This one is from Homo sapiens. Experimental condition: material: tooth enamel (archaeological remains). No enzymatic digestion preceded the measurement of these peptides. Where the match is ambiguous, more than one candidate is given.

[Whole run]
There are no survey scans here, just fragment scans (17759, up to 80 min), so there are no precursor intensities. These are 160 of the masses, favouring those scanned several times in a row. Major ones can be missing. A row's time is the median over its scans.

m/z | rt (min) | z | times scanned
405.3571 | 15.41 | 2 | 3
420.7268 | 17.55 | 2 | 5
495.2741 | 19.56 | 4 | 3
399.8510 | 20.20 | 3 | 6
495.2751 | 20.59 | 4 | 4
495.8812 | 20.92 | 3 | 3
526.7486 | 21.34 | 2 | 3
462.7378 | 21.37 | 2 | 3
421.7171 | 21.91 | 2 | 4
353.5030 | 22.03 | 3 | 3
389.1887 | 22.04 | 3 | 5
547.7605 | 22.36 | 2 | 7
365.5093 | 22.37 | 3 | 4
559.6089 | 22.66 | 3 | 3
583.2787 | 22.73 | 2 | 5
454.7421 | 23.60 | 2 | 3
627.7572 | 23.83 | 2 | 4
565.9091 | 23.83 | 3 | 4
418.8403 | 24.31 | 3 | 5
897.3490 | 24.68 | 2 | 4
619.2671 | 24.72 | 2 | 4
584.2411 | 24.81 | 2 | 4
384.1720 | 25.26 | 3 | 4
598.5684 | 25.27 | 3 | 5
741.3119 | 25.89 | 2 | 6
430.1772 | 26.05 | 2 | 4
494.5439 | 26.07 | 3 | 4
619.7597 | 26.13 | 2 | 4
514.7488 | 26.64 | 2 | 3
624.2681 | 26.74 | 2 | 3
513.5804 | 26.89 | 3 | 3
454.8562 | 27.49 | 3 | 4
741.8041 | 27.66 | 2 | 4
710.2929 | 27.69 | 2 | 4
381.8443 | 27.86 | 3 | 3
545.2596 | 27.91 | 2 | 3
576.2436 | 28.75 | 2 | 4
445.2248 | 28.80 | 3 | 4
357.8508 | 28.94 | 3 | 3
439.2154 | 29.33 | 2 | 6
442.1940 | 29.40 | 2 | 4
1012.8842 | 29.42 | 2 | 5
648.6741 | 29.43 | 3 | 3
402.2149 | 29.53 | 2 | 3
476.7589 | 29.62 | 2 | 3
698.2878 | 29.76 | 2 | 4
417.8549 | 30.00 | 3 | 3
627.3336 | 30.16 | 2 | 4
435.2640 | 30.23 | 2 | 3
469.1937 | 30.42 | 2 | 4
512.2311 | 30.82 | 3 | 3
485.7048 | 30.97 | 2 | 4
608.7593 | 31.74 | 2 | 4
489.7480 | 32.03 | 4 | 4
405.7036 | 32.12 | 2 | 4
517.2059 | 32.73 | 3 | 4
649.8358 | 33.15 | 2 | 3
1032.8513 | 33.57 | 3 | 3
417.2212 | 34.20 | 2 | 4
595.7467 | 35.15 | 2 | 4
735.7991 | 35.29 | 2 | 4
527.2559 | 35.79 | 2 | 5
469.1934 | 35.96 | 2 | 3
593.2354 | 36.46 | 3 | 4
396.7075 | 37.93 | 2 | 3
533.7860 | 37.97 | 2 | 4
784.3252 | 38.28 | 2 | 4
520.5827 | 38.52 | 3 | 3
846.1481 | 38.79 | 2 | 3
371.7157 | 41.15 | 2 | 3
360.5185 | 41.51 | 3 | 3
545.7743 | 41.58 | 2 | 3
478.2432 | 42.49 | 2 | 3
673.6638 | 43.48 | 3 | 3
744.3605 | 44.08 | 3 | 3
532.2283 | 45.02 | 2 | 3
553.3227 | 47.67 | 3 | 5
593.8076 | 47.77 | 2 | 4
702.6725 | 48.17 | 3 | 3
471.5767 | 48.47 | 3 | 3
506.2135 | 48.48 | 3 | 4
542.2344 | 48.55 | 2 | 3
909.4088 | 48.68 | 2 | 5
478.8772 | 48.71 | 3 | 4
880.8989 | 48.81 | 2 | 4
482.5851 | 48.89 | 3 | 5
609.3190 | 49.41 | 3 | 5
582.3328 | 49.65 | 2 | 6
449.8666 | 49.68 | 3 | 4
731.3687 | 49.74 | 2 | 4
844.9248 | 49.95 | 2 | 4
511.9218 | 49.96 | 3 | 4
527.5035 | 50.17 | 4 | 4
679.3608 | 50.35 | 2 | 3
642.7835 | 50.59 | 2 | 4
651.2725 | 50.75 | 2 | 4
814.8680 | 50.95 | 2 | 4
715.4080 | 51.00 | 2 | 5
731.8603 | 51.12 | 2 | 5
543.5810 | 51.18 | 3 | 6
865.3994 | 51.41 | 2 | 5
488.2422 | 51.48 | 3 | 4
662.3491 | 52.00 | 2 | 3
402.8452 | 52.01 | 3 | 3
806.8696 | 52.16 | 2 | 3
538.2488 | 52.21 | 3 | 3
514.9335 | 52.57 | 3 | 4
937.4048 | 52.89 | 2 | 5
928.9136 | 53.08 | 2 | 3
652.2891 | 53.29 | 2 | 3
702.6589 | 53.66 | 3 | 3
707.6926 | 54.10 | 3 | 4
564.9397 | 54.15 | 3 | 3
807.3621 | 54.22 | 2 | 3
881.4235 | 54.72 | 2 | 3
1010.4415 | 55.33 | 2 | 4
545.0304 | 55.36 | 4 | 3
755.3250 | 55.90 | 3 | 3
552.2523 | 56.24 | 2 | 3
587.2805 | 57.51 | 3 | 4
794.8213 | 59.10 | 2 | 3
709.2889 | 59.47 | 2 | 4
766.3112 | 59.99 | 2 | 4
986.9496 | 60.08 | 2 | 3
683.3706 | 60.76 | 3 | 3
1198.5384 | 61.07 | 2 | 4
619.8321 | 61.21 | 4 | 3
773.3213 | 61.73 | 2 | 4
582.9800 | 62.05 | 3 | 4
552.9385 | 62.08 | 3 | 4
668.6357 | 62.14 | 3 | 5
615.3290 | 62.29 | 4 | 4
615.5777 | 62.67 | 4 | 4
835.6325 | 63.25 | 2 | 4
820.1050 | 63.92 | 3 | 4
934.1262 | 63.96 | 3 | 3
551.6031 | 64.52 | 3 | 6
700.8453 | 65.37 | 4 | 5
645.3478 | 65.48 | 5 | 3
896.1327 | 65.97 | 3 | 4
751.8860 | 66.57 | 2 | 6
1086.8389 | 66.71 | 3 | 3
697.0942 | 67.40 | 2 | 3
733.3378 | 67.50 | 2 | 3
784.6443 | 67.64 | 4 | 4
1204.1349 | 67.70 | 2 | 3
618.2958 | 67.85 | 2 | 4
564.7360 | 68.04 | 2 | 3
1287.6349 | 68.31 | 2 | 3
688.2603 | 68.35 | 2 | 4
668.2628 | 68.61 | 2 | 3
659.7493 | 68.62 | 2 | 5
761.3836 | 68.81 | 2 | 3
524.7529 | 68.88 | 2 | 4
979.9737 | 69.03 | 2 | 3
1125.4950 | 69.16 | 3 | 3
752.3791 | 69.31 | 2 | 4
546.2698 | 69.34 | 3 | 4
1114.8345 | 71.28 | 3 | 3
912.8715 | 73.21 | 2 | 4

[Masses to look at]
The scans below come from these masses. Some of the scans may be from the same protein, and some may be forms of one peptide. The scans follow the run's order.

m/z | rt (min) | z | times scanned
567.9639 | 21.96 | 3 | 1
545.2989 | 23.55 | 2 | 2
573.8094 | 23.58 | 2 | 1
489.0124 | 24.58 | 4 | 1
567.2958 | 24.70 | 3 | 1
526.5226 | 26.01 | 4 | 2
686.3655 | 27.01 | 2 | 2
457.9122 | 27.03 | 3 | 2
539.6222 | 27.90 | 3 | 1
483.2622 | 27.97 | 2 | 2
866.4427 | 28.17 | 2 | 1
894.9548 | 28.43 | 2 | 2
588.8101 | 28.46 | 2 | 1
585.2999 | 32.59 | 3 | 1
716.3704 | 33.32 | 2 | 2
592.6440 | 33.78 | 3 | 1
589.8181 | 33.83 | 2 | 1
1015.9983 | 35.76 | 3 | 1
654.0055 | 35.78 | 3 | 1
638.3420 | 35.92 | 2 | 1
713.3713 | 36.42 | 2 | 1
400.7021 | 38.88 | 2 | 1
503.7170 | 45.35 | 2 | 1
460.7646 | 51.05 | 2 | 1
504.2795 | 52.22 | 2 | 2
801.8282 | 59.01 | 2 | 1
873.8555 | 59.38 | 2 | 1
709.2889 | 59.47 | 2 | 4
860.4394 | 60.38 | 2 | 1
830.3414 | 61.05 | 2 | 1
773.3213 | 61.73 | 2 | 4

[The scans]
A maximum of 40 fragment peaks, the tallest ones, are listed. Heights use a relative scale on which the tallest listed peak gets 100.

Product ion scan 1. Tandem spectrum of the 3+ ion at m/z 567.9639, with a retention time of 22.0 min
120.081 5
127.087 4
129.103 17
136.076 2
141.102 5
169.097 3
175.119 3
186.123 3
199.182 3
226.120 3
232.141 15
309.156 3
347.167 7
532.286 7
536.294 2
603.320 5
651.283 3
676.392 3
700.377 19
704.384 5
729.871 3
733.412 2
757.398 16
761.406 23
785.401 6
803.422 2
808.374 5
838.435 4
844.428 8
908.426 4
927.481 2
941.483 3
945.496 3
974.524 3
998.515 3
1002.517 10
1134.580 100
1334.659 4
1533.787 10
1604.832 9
Likeliest peptide: PAGPRGPAGPSGPAGKDGR (0.99)
Explained peaks:
- a2, 141.10
- b2, 169.10
- y1, 175.12
- int. GK, 186.12
- b3, 226.12
- y2, 232.14
- y3, 347.17
- y5, 532.29
- b6, 536.29
- y6, 603.32
- a8, 676.39
- y7, 700.38
- b8, 704.38
- a9, 733.41
- y8, 757.40
- b9, 761.41
- y9, 844.43
- b11-H2O, 927.48
- y10, 941.48
- b11, 945.50
- a12, 974.52
- y11, 998.52
- b12, 1002.52
- y17, 1533.79
- y18, 1604.83

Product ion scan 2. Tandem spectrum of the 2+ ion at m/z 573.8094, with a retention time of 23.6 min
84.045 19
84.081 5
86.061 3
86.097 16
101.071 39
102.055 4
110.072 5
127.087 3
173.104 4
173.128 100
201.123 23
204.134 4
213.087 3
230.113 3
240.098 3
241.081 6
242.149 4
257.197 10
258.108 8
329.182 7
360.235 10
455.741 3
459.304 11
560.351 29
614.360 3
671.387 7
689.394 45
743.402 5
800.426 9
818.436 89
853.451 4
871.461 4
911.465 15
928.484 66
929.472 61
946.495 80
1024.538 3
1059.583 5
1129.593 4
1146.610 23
Likeliest peptide: SLQEETVRKG (0.99)
Explained peaks:
- imm E-H2O, 84.05
- imm K-NH3, 84.08
- imm L/I, 86.10
- imm Q, 101.07
- imm E, 102.06
- a2, 173.13
- b2, 201.12
- y2, 204.13
- int. QE-CO, 230.11
- int. QE-H2O, 240.10
- int. LQ, 242.15
- int. QE, 258.11
- b3, 329.18
- y3, 360.24
- y4, 459.30
- y5, 560.35
- y6-H2O, 671.39
- y6, 689.39
- y7-H2O, 800.43
- y7, 818.44
- y8-H2O, 928.48
- y8-NH3, 929.47
- y8, 946.50
- y9, 1059.58
- precursor, 1146.61

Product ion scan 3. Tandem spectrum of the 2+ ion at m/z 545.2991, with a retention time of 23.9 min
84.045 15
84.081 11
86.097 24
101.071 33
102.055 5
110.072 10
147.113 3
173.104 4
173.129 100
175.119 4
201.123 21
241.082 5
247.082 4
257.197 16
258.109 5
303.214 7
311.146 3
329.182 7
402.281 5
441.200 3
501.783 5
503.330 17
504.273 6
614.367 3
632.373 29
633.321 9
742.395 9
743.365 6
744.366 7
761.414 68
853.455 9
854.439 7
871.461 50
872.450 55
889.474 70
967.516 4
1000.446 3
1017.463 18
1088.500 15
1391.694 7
Relative to scan 2, this peptide measures about 57.02 Da lighter. Shared peaks include that scan's b2 and b3. Shifted by that mass: that scan's y2 to 147.11 (y1 here), y3 to 303.21 (y2 here), y4 to 402.28 (y3 here), y5 to 503.33 (y4 here), y6 to 632.37 (y5 here).
Likeliest peptide: SLQEETVRK (0.99)
Explained peaks:
- imm E-H2O, 84.05
- imm K-NH3, 84.08
- imm L/I, 86.10
- imm Q, 101.07
- imm E, 102.06
- y1, 147.11
- a2, 173.13
- b2, 201.12
- int. QE, 258.11
- y2, 303.21
- b3, 329.18
- y3, 402.28
- b4-NH3, 441.20
- y8(2+), 501.78
- y4, 503.33
- y5-H2O, 614.37
- y5, 632.37
- y6, 761.41
- y7-H2O, 871.46
- y7-NH3, 872.45
- y7, 889.47

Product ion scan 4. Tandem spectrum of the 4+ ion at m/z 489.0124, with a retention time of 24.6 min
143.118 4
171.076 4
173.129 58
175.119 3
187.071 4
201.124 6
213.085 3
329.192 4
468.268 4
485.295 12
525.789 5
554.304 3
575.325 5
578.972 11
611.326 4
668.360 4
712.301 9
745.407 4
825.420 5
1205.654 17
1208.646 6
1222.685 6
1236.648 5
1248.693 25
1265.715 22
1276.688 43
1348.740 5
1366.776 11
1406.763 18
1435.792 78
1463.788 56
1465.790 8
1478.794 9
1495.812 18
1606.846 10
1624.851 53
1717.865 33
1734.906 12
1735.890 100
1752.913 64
Relative to scan 2, this peptide measures about 806.42 Da heavier. Recurring here: that scan's b2. Shifted by that mass: that scan's y4 to 1265.72 (y12 here), y5 to 1366.78 (y13 here), y6 to 1495.81 (y14 here), y8 to 1752.91 (y16 here).
Likeliest peptide: SLQEETVRKGPAGDRGPR (0.90)
Explained peaks:
- a2, 173.13
- y1, 175.12
- b2, 201.12
- y3, 329.19
- y4-NH3, 468.27
- y4, 485.30
- y11-NH3(2+), 575.33
- b13-H2O(2+), 668.36
- y8, 825.42
- b11-NH3, 1208.65
- y12-NH3, 1248.69
- y12, 1265.72
- y13-H2O, 1348.74
- y13, 1366.78
- y14-NH3, 1478.79
- y14, 1495.81
- b15-H2O, 1606.85
- b15, 1624.85
- y16-H2O, 1734.91
- y16-NH3, 1735.89
- y16, 1752.91

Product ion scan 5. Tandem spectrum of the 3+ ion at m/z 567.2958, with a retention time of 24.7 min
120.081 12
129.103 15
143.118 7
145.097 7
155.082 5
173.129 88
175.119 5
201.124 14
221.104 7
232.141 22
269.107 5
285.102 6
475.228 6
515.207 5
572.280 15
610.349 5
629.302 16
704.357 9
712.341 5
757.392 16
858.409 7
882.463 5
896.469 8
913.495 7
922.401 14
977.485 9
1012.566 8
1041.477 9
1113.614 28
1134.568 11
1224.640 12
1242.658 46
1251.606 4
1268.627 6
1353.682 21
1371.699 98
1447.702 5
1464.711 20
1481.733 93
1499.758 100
Against scan 4, the neutral mass is about 253.15 Da lighter. Recurring here: scan 4's b2. Moved by the same mass: scan 4's y4 to 232.14 (y2 here), y12 to 1012.57 (y10 here), y13 to 1113.61 (y11 here), y14 to 1242.66 (y12 here), y16 to 1499.76 (y14 here).
Likeliest peptide: SLQEETVRKGPAGDRG (0.99)
Explained peaks:
- int. GP, 155.08
- a2, 173.13
- b2, 201.12
- y2, 232.14
- y5, 475.23
- y6, 572.28
- y7, 629.30
- y8, 757.39
- y9-NH3, 896.47
- y9, 913.50
- y10, 1012.57
- y11, 1113.61
- y12-H2O, 1224.64
- y12, 1242.66
- y13-H2O, 1353.68
- y13, 1371.70
- y14, 1499.76

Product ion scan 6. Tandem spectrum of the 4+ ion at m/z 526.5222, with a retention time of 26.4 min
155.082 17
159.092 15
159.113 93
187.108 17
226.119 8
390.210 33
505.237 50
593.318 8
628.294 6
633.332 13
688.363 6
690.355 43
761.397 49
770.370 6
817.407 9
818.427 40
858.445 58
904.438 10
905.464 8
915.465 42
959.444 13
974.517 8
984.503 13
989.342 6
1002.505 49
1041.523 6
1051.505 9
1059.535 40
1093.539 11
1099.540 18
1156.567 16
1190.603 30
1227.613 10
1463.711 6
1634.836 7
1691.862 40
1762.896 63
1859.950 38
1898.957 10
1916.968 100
Likeliest peptide: SVGPAGPRGPAGPSGPAGKDGRTG (0.99)
Explained peaks:
- int. GP, 155.08
- a2, 159.11
- b2, 187.11
- b3-H2O, 226.12
- y4, 390.21
- y5, 505.24
- y6, 633.33
- y7, 690.36
- y8, 761.40
- y9, 858.45
- y10, 915.47
- y11, 1002.51
- y13, 1156.57
- y14, 1227.61
- y18, 1634.84
- y19, 1691.86
- y20, 1762.90
- y21, 1859.95
- y22-H2O, 1898.96
- y22, 1916.97

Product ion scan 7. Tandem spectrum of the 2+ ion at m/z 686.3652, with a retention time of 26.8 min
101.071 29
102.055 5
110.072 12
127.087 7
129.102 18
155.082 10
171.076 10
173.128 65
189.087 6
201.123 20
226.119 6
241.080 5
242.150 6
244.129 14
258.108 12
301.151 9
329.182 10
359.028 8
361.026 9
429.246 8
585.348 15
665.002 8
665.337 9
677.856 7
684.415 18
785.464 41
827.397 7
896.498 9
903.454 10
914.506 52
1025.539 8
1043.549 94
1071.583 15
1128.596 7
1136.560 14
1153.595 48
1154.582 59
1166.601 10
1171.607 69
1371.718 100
Relative to scan 2, this peptide measures about 225.11 Da heavier. Recurring here: scan 2's b2 and b3. Shifted by that mass: scan 2's y2 to 429.25 (y5 here), y3 to 585.35 (y6 here), y4 to 684.42 (y7 here), y5 to 785.46 (y8 here), y6 to 914.51 (y9 here).
Likeliest peptide: SLQEETVRKGPAG (0.99)
Explained peaks:
- imm Q, 101.07
- imm E, 102.06
- int. GP-CO, 127.09
- int. GP, 155.08
- a2, 173.13
- b2, 201.12
- y3-H2O, 226.12
- int. LQ, 242.15
- y3, 244.13
- int. QE, 258.11
- y4, 301.15
- b3, 329.18
- y5, 429.25
- y6, 585.35
- precursor-NH3(2+), 677.86
- y7, 684.42
- y8, 785.46
- y9-H2O, 896.50
- y9, 914.51
- y10-H2O, 1025.54
- y10, 1043.55
- b9, 1071.58
- b10, 1128.60
- y11-H2O, 1153.60
- y11-NH3, 1154.58
- y11, 1171.61
- precursor, 1371.72

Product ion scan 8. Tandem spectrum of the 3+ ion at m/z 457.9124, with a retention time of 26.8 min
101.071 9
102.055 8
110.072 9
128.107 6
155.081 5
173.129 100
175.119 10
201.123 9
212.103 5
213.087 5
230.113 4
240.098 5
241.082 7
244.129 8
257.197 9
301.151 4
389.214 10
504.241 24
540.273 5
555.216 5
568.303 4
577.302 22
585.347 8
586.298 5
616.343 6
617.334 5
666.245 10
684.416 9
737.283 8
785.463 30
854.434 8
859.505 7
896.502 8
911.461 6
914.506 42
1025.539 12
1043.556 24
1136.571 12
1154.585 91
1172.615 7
Same neutral mass as scan 7, at another charge and at about the same time. Shared peaks include that scan's b2, y3, y4, y6, y7, y8, y9 and y10.
Likeliest peptide: SLQEETVRKGPAG (0.99)
Explained peaks:
- imm Q, 101.07
- imm E, 102.06
- int. GP, 155.08
- a2, 173.13
- b2, 201.12
- y3, 244.13
- y4, 301.15
- y11-H2O(2+), 577.30
- y6, 585.35
- y7, 684.42
- y8, 785.46
- y9-H2O, 896.50
- y9, 914.51
- y10-H2O, 1025.54
- y10, 1043.56
- y11-NH3, 1154.59

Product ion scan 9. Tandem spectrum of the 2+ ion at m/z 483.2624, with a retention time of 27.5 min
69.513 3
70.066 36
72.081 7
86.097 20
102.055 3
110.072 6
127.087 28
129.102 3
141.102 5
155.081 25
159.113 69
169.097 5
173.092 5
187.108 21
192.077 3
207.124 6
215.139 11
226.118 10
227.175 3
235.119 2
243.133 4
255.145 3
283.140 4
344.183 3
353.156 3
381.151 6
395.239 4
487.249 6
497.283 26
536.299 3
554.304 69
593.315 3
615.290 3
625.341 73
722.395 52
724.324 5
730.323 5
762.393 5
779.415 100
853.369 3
Compared with scan 6, the neutral mass is about 1137.55 Da lighter. The peaks in common include scan 6's b2. Moved by the same mass: that scan's y18 to 497.28 (y5 here), y19 to 554.30 (y6 here), y20 to 625.34 (y7 here).
Likeliest peptide: SVGPAGPRGPA (0.99)
Explained peaks:
- imm P, 70.07
- imm V, 72.08
- int. GP-CO, 127.09
- int. GP, 155.08
- a2, 159.11
- b2-H2O, 169.10
- b2, 187.11
- b3-H2O, 226.12
- int. GPAG, 283.14
- y5, 497.28
- y6, 554.30
- y7, 625.34
- b8, 722.40
- b9-NH3, 762.39
- b9, 779.42

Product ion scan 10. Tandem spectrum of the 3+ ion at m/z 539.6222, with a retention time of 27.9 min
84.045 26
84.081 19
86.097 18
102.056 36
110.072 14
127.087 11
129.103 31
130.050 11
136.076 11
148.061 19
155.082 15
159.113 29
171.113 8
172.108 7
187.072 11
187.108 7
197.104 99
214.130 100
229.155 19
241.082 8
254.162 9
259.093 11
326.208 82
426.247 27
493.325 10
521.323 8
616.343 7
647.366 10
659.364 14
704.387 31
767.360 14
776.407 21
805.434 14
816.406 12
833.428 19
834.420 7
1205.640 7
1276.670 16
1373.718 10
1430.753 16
Relative to scan 6, this peptide measures about 486.21 Da lighter. Shared peaks include scan 6's b2. Shifted by that mass: scan 6's y19 to 1205.64 (y14 here), y20 to 1276.67 (y15 here), y21 to 1373.72 (y16 here), y22 to 1430.75 (y17 here).
Likeliest peptide: SVGPAGPRGPAGPSGPAGK (0.60)
Explained peaks:
- imm K-NH3, 84.08
- y1-H2O, 129.10
- a2, 159.11
- b2, 187.11
- b8-H2O, 704.39
- y14, 1205.64
- y15, 1276.67
- y16, 1373.72
- y17, 1430.75

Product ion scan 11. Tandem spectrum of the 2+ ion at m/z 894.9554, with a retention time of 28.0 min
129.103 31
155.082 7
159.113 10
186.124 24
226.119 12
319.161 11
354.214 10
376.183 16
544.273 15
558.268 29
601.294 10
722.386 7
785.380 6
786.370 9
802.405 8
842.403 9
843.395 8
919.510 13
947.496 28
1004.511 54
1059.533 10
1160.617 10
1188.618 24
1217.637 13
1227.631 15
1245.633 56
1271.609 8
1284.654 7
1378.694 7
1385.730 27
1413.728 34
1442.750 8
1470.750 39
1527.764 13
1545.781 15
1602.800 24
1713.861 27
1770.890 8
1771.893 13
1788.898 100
Against scan 6, this peptide measures about 314.16 Da lighter. Moved by the same mass: that scan's y6 to 319.16 (y3 here), y7 to 376.18 (y4 here), y9 to 544.27 (y6 here), y10 to 601.29 (y7 here), y13 to 842.40 (y10 here).
Likeliest peptide: SVGPAGPRGPAGPSGPAGKDG (0.99)
Explained peaks:
- int. GP, 155.08
- a2, 159.11
- int. GK, 186.12
- b3-H2O, 226.12
- y3, 319.16
- int. PAGK, 354.21
- y4, 376.18
- y6, 544.27
- y7, 601.29
- b8, 722.39
- y9, 785.38
- y10, 842.40
- a11, 919.51
- b11, 947.50
- a14, 1160.62
- b14, 1188.62
- a15, 1217.64
- b15-H2O, 1227.63
- b15, 1245.63
- a17, 1385.73
- b17, 1413.73
- a18, 1442.75
- b18, 1470.75
- y18-H2O, 1527.76
- y18, 1545.78
- y19, 1602.80
- b20, 1713.86
- precursor, 1788.90

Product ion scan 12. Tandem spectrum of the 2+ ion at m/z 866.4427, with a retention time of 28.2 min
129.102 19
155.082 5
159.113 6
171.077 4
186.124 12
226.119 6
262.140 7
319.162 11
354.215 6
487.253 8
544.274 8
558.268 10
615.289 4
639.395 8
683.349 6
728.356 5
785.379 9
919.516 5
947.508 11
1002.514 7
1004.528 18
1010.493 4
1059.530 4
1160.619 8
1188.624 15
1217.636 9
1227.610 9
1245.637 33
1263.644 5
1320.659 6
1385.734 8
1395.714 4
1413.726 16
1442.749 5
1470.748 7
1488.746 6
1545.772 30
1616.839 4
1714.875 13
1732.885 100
Compared with scan 11, this peptide measures about 57.03 Da lighter. Shared peaks include scan 11's b11, b14, b15, b17 and b18. Moved by the same mass: that scan's y3 to 262.14 (y2 here), y4 to 319.16 (y3 here), y6 to 487.25 (y5 here), y7 to 544.27 (y6 here), y9 to 728.36 (y8 here).
Likeliest peptide: SVGPAGPRGPAGPSGPAGKD (0.99)
Explained peaks:
- int. GP, 155.08
- a2, 159.11
- int. GK, 186.12
- b3-H2O, 226.12
- y2, 262.14
- y3, 319.16
- int. PAGK, 354.22
- y5, 487.25
- y6, 544.27
- y8, 728.36
- y9, 785.38
- a11, 919.52
- b11, 947.51
- b12, 1004.53
- y12, 1010.49
- a14, 1160.62
- b14, 1188.62
- a15, 1217.64
- b15, 1245.64
- y14, 1263.64
- y15, 1320.66
- a17, 1385.73
- b17-H2O, 1395.71
- b17, 1413.73
- a18, 1442.75
- b18, 1470.75
- y17, 1488.75
- y18, 1545.77

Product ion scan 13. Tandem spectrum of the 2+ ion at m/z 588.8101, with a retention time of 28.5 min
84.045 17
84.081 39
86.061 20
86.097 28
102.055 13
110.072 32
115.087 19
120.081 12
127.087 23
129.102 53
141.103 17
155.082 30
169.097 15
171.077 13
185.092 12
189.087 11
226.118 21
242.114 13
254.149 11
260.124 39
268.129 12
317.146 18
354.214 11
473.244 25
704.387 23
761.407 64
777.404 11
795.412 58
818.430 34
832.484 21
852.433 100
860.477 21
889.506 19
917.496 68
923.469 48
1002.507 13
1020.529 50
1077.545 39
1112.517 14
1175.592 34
Likeliest peptide: VGPAGPRGPAGPSG (0.99)
Explained peaks:
- int. GP-CO, 127.09
- a2, 129.10
- int. PA-CO, 141.10
- int. GP, 155.08
- int. PA, 169.10
- int. PS, 185.09
- int. GPA, 226.12
- y3-H2O, 242.11
- b3, 254.15
- y3, 260.12
- y4, 317.15
- y9-H2O, 777.40
- y9, 795.41
- a10, 832.48
- y10, 852.43
- b10, 860.48
- a11, 889.51
- b11, 917.50
- y11, 923.47
- y12-H2O, 1002.51
- y12, 1020.53
- y13, 1077.55

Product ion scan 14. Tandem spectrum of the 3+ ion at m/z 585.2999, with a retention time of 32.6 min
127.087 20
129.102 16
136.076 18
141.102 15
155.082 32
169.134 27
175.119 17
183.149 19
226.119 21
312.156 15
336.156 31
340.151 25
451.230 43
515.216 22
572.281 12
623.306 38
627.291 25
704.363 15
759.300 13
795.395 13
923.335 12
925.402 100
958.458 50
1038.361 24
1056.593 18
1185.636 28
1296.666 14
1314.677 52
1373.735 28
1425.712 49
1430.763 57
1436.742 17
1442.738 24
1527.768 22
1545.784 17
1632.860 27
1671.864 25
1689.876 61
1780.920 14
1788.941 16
Likeliest peptide: (pyro)-QSLQEETVRKGPAGDR (0.90)
Explained peaks:
- y1, 175.12
- int. GPA, 226.12
- b3, 312.16
- y6, 572.28
- b13(2+), 704.36
- y10, 1056.59
- y11, 1185.64
- y12-H2O, 1296.67
- y12, 1314.68
- y13-NH3, 1425.71
- y13, 1442.74

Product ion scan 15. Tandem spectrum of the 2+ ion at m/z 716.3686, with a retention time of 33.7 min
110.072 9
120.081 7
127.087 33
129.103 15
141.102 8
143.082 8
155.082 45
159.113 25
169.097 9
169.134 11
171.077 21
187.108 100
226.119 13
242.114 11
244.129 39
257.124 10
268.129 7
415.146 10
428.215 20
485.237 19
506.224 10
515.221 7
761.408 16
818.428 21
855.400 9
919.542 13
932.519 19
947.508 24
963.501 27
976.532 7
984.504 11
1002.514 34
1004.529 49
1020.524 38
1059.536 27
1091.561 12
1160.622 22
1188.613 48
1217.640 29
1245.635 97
Compared with scan 12, this peptide measures about 300.15 Da lighter. The peaks in common include that scan's b11, b12, b14 and b15. Shifted by that mass: scan 12's y8 to 428.22 (y5 here), y9 to 485.24 (y6 here), y14 to 963.50 (y11 here), y15 to 1020.52 (y12 here).
Likeliest peptide: SVGPAGPRGPAGPSGPA (0.99)
Explained peaks:
- int. GP-CO, 127.09
- int. GP, 155.08
- a2, 159.11
- b2-H2O, 169.10
- b2, 187.11
- b3-H2O, 226.12
- int. GPS, 242.11
- b3, 244.13
- y5, 428.22
- y6, 485.24
- b9-H2O, 761.41
- b11, 947.51
- y11, 963.50
- a12, 976.53
- y12-H2O, 1002.51
- b12, 1004.53
- y12, 1020.52
- y13, 1091.56
- a14, 1160.62
- b14, 1188.61
- a15, 1217.64
- b15, 1245.64

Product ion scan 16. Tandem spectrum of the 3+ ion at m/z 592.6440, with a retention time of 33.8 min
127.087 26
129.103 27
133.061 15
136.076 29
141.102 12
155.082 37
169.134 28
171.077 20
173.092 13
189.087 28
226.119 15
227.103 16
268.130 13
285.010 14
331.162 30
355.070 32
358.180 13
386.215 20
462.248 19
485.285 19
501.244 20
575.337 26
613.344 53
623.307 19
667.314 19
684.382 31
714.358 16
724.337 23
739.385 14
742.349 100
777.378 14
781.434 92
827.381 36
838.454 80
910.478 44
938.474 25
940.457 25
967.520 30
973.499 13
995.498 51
Likeliest peptide: RGETGPSGPVGPAGAVGPRG (0.90)
Explained peaks:
- int. GP-CO, 127.09
- int. GP, 155.08
- int. GPA, 226.12
- y4, 386.22
- y5, 485.29
- b5, 501.24
- y7, 613.34
- b7-H2O, 667.31
- y8, 684.38
- a8, 714.36
- b8-H2O, 724.34
- b8, 742.35
- y9, 781.43
- y10, 838.45
- a10, 910.48
- b10, 938.47
- b11, 995.50

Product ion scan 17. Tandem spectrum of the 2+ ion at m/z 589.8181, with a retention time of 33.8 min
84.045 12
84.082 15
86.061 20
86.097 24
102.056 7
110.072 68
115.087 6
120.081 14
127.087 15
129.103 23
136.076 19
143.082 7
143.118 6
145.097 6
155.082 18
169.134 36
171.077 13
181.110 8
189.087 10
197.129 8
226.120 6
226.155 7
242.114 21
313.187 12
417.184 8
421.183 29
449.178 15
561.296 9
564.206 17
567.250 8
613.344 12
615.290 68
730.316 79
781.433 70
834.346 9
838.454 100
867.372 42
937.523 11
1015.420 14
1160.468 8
Relative to scan 16, the neutral mass is about 597.29 Da lighter. The peaks in common include that scan's y7, y9 and y10.
Likeliest peptide: SGPVGPAGAVGPRG (0.90)
Explained peaks:
- int. GPA, 226.12
- b3, 242.11
- y7, 613.34
- y9, 781.43
- y10, 838.45
- y11, 937.52

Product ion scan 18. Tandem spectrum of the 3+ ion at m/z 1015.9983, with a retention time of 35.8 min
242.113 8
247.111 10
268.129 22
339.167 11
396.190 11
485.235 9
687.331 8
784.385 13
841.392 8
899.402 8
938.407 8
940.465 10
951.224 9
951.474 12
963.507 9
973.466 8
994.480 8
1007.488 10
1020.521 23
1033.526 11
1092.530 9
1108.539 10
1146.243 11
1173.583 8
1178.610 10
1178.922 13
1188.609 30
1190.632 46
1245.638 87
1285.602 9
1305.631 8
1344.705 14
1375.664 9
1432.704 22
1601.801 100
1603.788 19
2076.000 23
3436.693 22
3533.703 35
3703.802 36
Likeliest peptide: none found

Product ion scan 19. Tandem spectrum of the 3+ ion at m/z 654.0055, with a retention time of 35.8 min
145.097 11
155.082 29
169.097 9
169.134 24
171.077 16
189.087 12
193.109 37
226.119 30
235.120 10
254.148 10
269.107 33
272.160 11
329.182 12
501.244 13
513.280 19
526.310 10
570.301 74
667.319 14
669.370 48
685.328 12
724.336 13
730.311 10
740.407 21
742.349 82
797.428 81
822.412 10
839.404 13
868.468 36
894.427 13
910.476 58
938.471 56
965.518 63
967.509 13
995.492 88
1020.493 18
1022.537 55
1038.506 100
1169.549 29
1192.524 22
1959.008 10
Compared with scan 16, this peptide measures about 184.08 Da heavier. The peaks in common include scan 16's b5, b8, b10 and b11. Moved by the same mass: scan 16's y4 to 570.30 (y6 here), y5 to 669.37 (y7 here), y7 to 797.43 (y9 here), y8 to 868.47 (y10 here), y9 to 965.52 (y11 here).
Likeliest peptide: RGETGPSGPVGPAGAVGPRGPS (0.99)
Explained peaks:
- int. GP, 155.08
- int. PA, 169.10
- int. GPA, 226.12
- int. GPV, 254.15
- b5, 501.24
- y5, 513.28
- y6, 570.30
- b7-H2O, 667.32
- y7, 669.37
- b7, 685.33
- b8-H2O, 724.34
- y8, 740.41
- b8, 742.35
- y9, 797.43
- b9, 839.40
- y10, 868.47
- a10, 910.48
- b10, 938.47
- y11, 965.52
- b11, 995.49
- y12, 1022.54

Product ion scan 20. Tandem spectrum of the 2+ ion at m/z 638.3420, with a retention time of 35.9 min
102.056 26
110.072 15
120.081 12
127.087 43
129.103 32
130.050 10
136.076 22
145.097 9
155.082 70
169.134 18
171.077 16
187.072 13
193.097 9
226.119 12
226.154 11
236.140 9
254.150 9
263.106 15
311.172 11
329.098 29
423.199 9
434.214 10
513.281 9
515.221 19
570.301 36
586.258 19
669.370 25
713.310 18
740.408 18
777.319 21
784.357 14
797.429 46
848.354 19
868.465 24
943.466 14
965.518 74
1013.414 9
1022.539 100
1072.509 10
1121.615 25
Relative to scan 19, this peptide measures about 684.33 Da lighter. The peaks in common include scan 19's y5, y6, y7, y8, y9, y10, y11 and y12. Shifted by that mass: scan 19's b9 to 155.08 (b2 here), b10 to 254.15 (b3 here), b11 to 311.17 (b4 here).
Likeliest peptide: GPVGPAGAVGPRGPS (0.99)
Explained peaks:
- a2, 127.09
- b2, 155.08
- int. GPA, 226.12
- a3, 226.15
- b3-H2O, 236.14
- b3, 254.15
- b4, 311.17
- y5, 513.28
- y6, 570.30
- y7, 669.37
- y8, 740.41
- y9, 797.43
- y10, 868.47
- y11, 965.52
- y12, 1022.54
- y13, 1121.62

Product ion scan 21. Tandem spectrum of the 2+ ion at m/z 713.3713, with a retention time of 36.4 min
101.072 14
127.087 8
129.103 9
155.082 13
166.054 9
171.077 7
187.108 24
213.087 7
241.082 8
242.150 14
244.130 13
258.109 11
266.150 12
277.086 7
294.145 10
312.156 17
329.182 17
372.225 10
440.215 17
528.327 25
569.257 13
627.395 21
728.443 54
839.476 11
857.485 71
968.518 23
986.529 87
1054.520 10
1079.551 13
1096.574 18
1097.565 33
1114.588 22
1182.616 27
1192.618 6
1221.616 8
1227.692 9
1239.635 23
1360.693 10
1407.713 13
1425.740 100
Relative to scan 14, this peptide measures about 328.15 Da lighter. Recurring here: that scan's b3. Shifted by that mass: that scan's y6 to 244.13 (y3 here), y10 to 728.44 (y7 here), y11 to 857.49 (y8 here), y12 to 986.53 (y9 here), y13 to 1114.59 (y10 here).
Likeliest peptide: (pyro)-QSLQEETVRKGPA (0.99)
Explained peaks:
- imm Q, 101.07
- int. GP-CO, 127.09
- int. GP, 155.08
- a2, 171.08
- y2, 187.11
- int. LQ, 242.15
- y3, 244.13
- int. QE, 258.11
- b3-H2O, 294.15
- b3, 312.16
- int. SLQ, 329.18
- y4, 372.23
- b4, 440.22
- y5, 528.33
- b5, 569.26
- y6, 627.40
- y7, 728.44
- y8-H2O, 839.48
- y8, 857.49
- y9-H2O, 968.52
- y9, 986.53
- b9, 1054.52
- y10-H2O, 1096.57
- y10-NH3, 1097.57
- y10, 1114.59
- b10, 1182.62
- b11-H2O, 1221.62
- b11, 1239.64
- precursor, 1425.74

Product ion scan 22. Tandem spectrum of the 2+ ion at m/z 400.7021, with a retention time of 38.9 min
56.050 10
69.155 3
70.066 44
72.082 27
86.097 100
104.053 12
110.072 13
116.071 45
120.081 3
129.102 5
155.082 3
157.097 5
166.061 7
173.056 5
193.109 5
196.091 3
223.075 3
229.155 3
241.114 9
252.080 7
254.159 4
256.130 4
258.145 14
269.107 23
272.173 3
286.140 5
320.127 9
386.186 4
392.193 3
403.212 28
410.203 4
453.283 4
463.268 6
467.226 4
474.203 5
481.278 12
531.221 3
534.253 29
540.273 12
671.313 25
Likeliest peptide: VGLGPGPM(ox)G (0.90)
Explained peaks:
- imm P, 70.07
- imm V, 72.08
- imm L/I, 86.10
- imm M, 104.05
- a2, 129.10
- int. GP, 155.08
- b2, 157.10
- y2, 223.08
- y3-CH4SO, 256.13
- y3, 320.13
- precursor-NH3(2+), 392.19
- y5-CH4SO, 410.20
- a6, 453.28
- b6-H2O, 463.27
- y6-CH4SO, 467.23
- y5, 474.20
- b6, 481.28
- y6, 531.22

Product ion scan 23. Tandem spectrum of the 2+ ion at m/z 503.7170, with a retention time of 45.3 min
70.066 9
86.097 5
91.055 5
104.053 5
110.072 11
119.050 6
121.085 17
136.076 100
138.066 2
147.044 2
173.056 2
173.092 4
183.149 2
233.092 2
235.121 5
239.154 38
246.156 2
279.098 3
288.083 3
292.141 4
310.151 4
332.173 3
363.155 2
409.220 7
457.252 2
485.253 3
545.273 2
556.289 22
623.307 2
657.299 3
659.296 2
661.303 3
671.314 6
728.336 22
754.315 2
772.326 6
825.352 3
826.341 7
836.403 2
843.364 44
Likeliest peptide: YDGDFYRA (0.99)
Explained peaks:
- imm Y, 136.08
- int. DG, 173.06
- y2, 246.16
- b2, 279.10
- int. DGD, 288.08
- y3, 409.22
- y4, 556.29
- y5, 671.31
- y6, 728.34
- y7-H2O, 825.35
- y7-NH3, 826.34
- y7, 843.36

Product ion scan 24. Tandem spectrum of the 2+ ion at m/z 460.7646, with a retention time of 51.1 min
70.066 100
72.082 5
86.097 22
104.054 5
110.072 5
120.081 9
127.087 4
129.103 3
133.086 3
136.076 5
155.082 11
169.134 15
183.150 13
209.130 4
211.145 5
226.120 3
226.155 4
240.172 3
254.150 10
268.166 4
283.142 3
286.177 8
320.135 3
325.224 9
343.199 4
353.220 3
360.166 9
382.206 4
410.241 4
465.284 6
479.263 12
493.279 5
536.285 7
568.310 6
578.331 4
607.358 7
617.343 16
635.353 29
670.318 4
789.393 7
Likeliest peptide: VGPVGPAGPIG (0.95)
Explained peaks:
- imm P, 70.07
- imm V, 72.08
- imm L/I, 86.10
- int. GP-CO, 127.09
- a2, 129.10
- int. GP, 155.08
- int. PI-CO, 183.15
- int. PI, 211.15
- int. GPA, 226.12
- a3, 226.16
- b3, 254.15
- y3-H2O, 268.17
- int. GPAG, 283.14
- y3, 286.18
- a4, 325.22
- y4, 343.20
- b4, 353.22
- b5, 410.24
- int. PVGPAG, 479.26
- y7, 568.31
- b7, 578.33
- a8, 607.36
- b8-H2O, 617.34
- b8, 635.35

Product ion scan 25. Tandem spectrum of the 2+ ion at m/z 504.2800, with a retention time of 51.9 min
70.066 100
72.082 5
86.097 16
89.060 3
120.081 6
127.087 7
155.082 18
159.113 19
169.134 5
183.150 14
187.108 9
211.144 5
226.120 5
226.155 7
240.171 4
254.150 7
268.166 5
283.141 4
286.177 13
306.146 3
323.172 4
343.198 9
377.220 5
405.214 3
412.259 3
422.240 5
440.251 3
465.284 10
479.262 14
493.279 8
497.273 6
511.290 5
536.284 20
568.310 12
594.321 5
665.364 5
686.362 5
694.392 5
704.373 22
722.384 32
Compared with scan 24, this peptide measures about 87.03 Da heavier. Shared peaks include scan 24's y3, y4 and y7. Shifted by that mass: that scan's b4 to 440.25 (b5 here), b5 to 497.27 (b6 here), b7 to 665.36 (b8 here), b8 to 722.38 (b9 here).
Likeliest peptide: SVGPVGPAGPIG (0.99)
Explained peaks:
- imm P, 70.07
- imm V, 72.08
- imm L/I, 86.10
- int. GP-CO, 127.09
- int. GP, 155.08
- a2, 159.11
- int. PI-CO, 183.15
- b2, 187.11
- int. PI, 211.14
- b3-H2O, 226.12
- int. VGP, 254.15
- y3-H2O, 268.17
- int. GPAG, 283.14
- y3, 286.18
- b4-H2O, 323.17
- y4, 343.20
- a5, 412.26
- b5-H2O, 422.24
- b5, 440.25
- b6-H2O, 479.26
- b6, 497.27
- y6, 511.29
- y7, 568.31
- b7, 594.32
- b8, 665.36
- a9, 694.39
- b9-H2O, 704.37
- b9, 722.38

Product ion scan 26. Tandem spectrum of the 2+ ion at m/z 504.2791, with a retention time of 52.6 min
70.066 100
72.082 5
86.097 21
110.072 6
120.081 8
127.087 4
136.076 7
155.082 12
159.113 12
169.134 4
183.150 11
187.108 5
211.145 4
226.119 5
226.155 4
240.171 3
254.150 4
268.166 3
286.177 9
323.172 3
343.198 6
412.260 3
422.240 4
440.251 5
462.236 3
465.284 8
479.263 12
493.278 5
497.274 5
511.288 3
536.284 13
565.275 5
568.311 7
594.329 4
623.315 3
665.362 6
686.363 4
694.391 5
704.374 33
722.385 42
The same precursor as scan 25. Recurring here: scan 25's b6, b7, b8, b9, y3, y4, y6 and y7.
Likeliest peptide: SVGPVGPAGPIG (0.99)
Explained peaks:
- imm P, 70.07
- imm V, 72.08
- imm L/I, 86.10
- int. GP-CO, 127.09
- int. GP, 155.08
- a2, 159.11
- int. PI-CO, 183.15
- b2, 187.11
- int. PI, 211.15
- b3-H2O, 226.12
- int. VGP, 254.15
- y3-H2O, 268.17
- y3, 286.18
- b4-H2O, 323.17
- y4, 343.20
- b5-H2O, 422.24
- b5, 440.25
- b6-H2O, 479.26
- b6, 497.27
- y6, 511.29
- y7, 568.31
- b7, 594.33
- b8, 665.36
- a9, 694.39
- b9-H2O, 704.37
- b9, 722.39

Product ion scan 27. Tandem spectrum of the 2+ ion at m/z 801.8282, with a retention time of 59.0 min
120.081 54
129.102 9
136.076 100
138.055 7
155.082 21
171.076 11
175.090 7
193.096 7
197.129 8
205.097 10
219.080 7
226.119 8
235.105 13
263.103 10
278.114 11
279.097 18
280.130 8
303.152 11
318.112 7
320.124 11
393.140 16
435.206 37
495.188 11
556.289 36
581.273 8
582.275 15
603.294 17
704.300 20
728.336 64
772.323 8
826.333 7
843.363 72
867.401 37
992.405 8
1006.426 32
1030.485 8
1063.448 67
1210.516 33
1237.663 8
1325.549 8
Relative to scan 23, the neutral mass is about 596.22 Da heavier. The peaks in common include that scan's y4, y6 and y7.
Likeliest peptide: GGYDFGYDGDFYRA (0.99)
Explained peaks:
- imm F, 120.08
- imm Y, 136.08
- int. FG, 205.10
- int. DF, 263.10
- b3, 278.11
- int. YD, 279.10
- int. DFG, 320.12
- b4, 393.14
- y4, 556.29
- y6, 728.34
- y7-NH3, 826.33
- y7, 843.36
- y8, 1006.43
- y9, 1063.45
- y10, 1210.52
- y11, 1325.55

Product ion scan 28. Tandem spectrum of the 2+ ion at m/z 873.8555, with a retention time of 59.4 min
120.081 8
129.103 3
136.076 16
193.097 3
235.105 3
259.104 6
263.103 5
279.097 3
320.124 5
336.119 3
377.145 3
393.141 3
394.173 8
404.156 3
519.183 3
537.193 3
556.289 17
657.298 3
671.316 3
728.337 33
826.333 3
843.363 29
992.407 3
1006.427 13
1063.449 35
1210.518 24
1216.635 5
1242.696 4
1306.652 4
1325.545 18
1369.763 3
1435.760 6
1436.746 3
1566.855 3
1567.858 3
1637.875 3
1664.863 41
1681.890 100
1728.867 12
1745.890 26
Against scan 27, the neutral mass is about 144.05 Da heavier. Shared peaks include scan 27's y4, y6, y7, y8, y9, y10 and y11. Shifted by that mass: scan 27's b4 to 537.19 (b6 here).
Likeliest peptide: SGGGYDFGYDGDFYRA (0.99)
Explained peaks:
- imm F, 120.08
- imm Y, 136.08
- b4, 259.10
- int. DF, 263.10
- int. YD, 279.10
- int. DFG, 320.12
- int. GYD, 336.12
- int. GGYD, 393.14
- b5-H2O, 404.16
- b6-H2O, 519.18
- b6, 537.19
- y4, 556.29
- y5, 671.32
- y6, 728.34
- y7-NH3, 826.33
- y7, 843.36
- y8, 1006.43
- y9, 1063.45
- y10, 1210.52
- y11, 1325.55

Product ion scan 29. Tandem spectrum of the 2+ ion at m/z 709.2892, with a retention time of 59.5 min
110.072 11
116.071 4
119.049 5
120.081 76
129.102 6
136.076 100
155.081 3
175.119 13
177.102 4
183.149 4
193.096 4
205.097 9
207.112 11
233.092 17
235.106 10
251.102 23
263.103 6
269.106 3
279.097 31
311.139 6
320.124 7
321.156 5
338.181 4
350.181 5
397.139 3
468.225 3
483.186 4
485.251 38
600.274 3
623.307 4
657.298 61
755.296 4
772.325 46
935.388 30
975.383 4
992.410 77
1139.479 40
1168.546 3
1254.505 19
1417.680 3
Likeliest peptide: YDFGYDGDFYR (0.99)
Explained peaks:
- imm F, 120.08
- imm Y, 136.08
- y1, 175.12
- int. FG-CO, 177.10
- int. FG, 205.10
- int. DF-CO, 235.11
- a2, 251.10
- int. DF, 263.10
- b2, 279.10
- int. FY, 311.14
- int. DFG, 320.12
- y2-NH3, 321.16
- y2, 338.18
- y3-NH3, 468.23
- b4, 483.19
- y3, 485.25
- y4, 600.27
- y5, 657.30
- y6-NH3, 755.30
- y6, 772.33
- y7, 935.39
- y8-NH3, 975.38
- y8, 992.41
- y9, 1139.48
- y10, 1254.51

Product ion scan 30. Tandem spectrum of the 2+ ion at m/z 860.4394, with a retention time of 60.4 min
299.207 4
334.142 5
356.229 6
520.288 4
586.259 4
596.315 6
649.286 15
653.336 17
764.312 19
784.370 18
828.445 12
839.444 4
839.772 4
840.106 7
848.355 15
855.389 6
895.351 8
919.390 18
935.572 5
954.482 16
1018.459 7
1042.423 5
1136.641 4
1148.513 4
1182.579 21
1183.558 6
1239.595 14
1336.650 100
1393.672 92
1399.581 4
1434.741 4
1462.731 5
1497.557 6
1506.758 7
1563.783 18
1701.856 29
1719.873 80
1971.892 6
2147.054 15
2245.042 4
Likeliest peptide: GVGLGPGPMGLMGPRGPP(ox)G (0.90) or GVGLGPGPMGLMGPRGP(ox)PG (0.05)
Too few site-determining ions to place the modification firmly.
Explained peaks (best match):
- b7-H2O, 520.29
- y6, 596.32
- y7, 653.34
- y8, 784.37
- y10, 954.48
- y12, 1182.58
- y13, 1239.60
- y14, 1336.65
- y15, 1393.67
- b16, 1434.74
- y16, 1506.76
- y17, 1563.78
- precursor, 1719.87

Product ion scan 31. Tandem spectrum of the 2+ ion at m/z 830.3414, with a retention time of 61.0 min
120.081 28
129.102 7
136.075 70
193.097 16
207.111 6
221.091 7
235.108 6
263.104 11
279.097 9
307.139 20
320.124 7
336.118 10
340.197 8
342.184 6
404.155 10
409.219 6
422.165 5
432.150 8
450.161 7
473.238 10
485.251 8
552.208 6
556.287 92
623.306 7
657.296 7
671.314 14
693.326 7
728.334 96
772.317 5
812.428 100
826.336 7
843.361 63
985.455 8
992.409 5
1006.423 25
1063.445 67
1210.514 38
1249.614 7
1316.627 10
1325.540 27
Compared with scan 27, this peptide measures about 57.03 Da heavier. The peaks in common include that scan's y4, y6, y7, y8, y9, y10 and y11. Moved by the same mass: scan 27's b4 to 450.16 (b5 here).
Likeliest peptide: GGGYDFGYDGDFYRA (0.99)
Explained peaks:
- imm F, 120.08
- imm Y, 136.08
- int. GY-CO, 193.10
- int. GY, 221.09
- int. DF-CO, 235.11
- int. DF, 263.10
- int. YD, 279.10
- int. DFG, 320.12
- int. GYD, 336.12
- y3, 409.22
- a5, 422.17
- b5-H2O, 432.15
- b5, 450.16
- y4, 556.29
- y5, 671.31
- y6, 728.33
- y7-NH3, 826.34
- y7, 843.36
- y8, 1006.42
- y9, 1063.45
- y10, 1210.51
- y11, 1325.54

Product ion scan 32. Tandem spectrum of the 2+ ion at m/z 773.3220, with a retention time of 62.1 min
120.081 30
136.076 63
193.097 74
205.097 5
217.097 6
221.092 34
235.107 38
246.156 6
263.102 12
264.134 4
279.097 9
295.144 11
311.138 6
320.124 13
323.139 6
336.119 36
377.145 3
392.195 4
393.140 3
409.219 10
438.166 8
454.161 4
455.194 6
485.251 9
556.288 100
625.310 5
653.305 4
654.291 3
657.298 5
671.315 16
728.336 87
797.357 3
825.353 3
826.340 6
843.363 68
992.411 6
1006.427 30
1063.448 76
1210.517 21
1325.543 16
Relative to scan 27, this peptide measures about 57.01 Da lighter. The peaks in common include that scan's y4, y6, y7, y8, y9, y10 and y11. Moved by the same mass: scan 27's b4 to 336.12 (b3 here).
Likeliest peptide: GYDFGYDGDFYRA (0.99)
Explained peaks:
- imm F, 120.08
- imm Y, 136.08
- a2, 193.10
- int. FG, 205.10
- b2, 221.09
- int. DF-CO, 235.11
- y2, 246.16
- int. DF, 263.10
- int. YD, 279.10
- int. FY, 311.14
- int. DFG, 320.12
- b3, 336.12
- y3-NH3, 392.20
- int. GYDG, 393.14
- y3, 409.22
- y4, 556.29
- y5-H2O, 653.31
- y5-NH3, 654.29
- y5, 671.32
- y6, 728.34
- y7-H2O, 825.35
- y7-NH3, 826.34
- y7, 843.36
- y8, 1006.43
- y9, 1063.45
- y10, 1210.52
- y11, 1325.54

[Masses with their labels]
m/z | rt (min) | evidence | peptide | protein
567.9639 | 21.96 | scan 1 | PAGPRGPAGPSGPAGKDGR | COL1A2
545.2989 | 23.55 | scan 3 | SLQEETVRK | COL1A2
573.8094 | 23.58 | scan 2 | SLQEETVRKG | COL1A2
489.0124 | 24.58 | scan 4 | SLQEETVRKGPAGDRGPR | COL1A2
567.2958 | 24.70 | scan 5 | SLQEETVRKGPAGDRG | COL1A2
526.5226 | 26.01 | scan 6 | SVGPAGPRGPAGPSGPAGKDGRTG | COL1A2
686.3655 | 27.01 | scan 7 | SLQEETVRKGPAG | COL1A2
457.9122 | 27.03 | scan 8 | SLQEETVRKGPAG | COL1A2
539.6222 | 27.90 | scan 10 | SVGPAGPRGPAGPSGPAGK (uncertain) | COL1A2, if the peptide is right
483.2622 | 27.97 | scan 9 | SVGPAGPRGPA | COL1A2
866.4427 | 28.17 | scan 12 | SVGPAGPRGPAGPSGPAGKD | COL1A2
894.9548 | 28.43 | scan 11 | SVGPAGPRGPAGPSGPAGKDG | COL1A2
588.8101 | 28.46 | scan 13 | VGPAGPRGPAGPSG | COL1A2
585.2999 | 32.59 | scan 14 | (pyro)-QSLQEETVRKGPAGDR | COL1A2
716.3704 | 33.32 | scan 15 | SVGPAGPRGPAGPSGPA | COL1A2
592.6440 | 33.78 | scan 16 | RGETGPSGPVGPAGAVGPRG | COL1A2
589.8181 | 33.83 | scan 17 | SGPVGPAGAVGPRG | COL1A2
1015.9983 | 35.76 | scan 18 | no label | -
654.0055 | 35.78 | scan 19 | RGETGPSGPVGPAGAVGPRGPS | COL1A2
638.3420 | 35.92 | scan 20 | GPVGPAGAVGPRGPS | COL1A2
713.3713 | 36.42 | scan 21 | (pyro)-QSLQEETVRKGPA | COL1A2
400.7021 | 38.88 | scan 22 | VGLGPGPM(ox)G | COL1A2
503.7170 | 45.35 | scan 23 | YDGDFYRA | COL1A2
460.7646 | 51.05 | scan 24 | VGPVGPAGPIG | COL1A2
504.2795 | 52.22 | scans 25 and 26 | SVGPVGPAGPIG | COL1A2
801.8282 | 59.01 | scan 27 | GGYDFGYDGDFYRA | COL1A2
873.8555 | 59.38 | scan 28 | SGGGYDFGYDGDFYRA | COL1A2
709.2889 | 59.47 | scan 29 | YDFGYDGDFYR | COL1A2
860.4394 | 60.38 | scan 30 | GVGLGPGPMGLMGPRGPP(ox)G (site uncertain) | COL1A2
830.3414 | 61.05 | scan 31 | GGGYDFGYDGDFYRA | COL1A2
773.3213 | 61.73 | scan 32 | GYDFGYDGDFYRA | COL1A2

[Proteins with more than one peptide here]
- Scans 1, 2, 3, 4, 5, 6, 7, 8, 9, 11, 12, 13, 14, 15, 16, 17, 19, 20, 21, 22, 23, 24, 25, 26, 27, 28, 29, 30, 31 and 32: 28 peptides of Collagen alpha-2(I) chain (COL1A2, P08123). These scans cover residues 23-41, 85-103, 239-250, 978-999, 1046-1069 and 1104-1119 of its 1366 residues. Scan 10 may belong here too.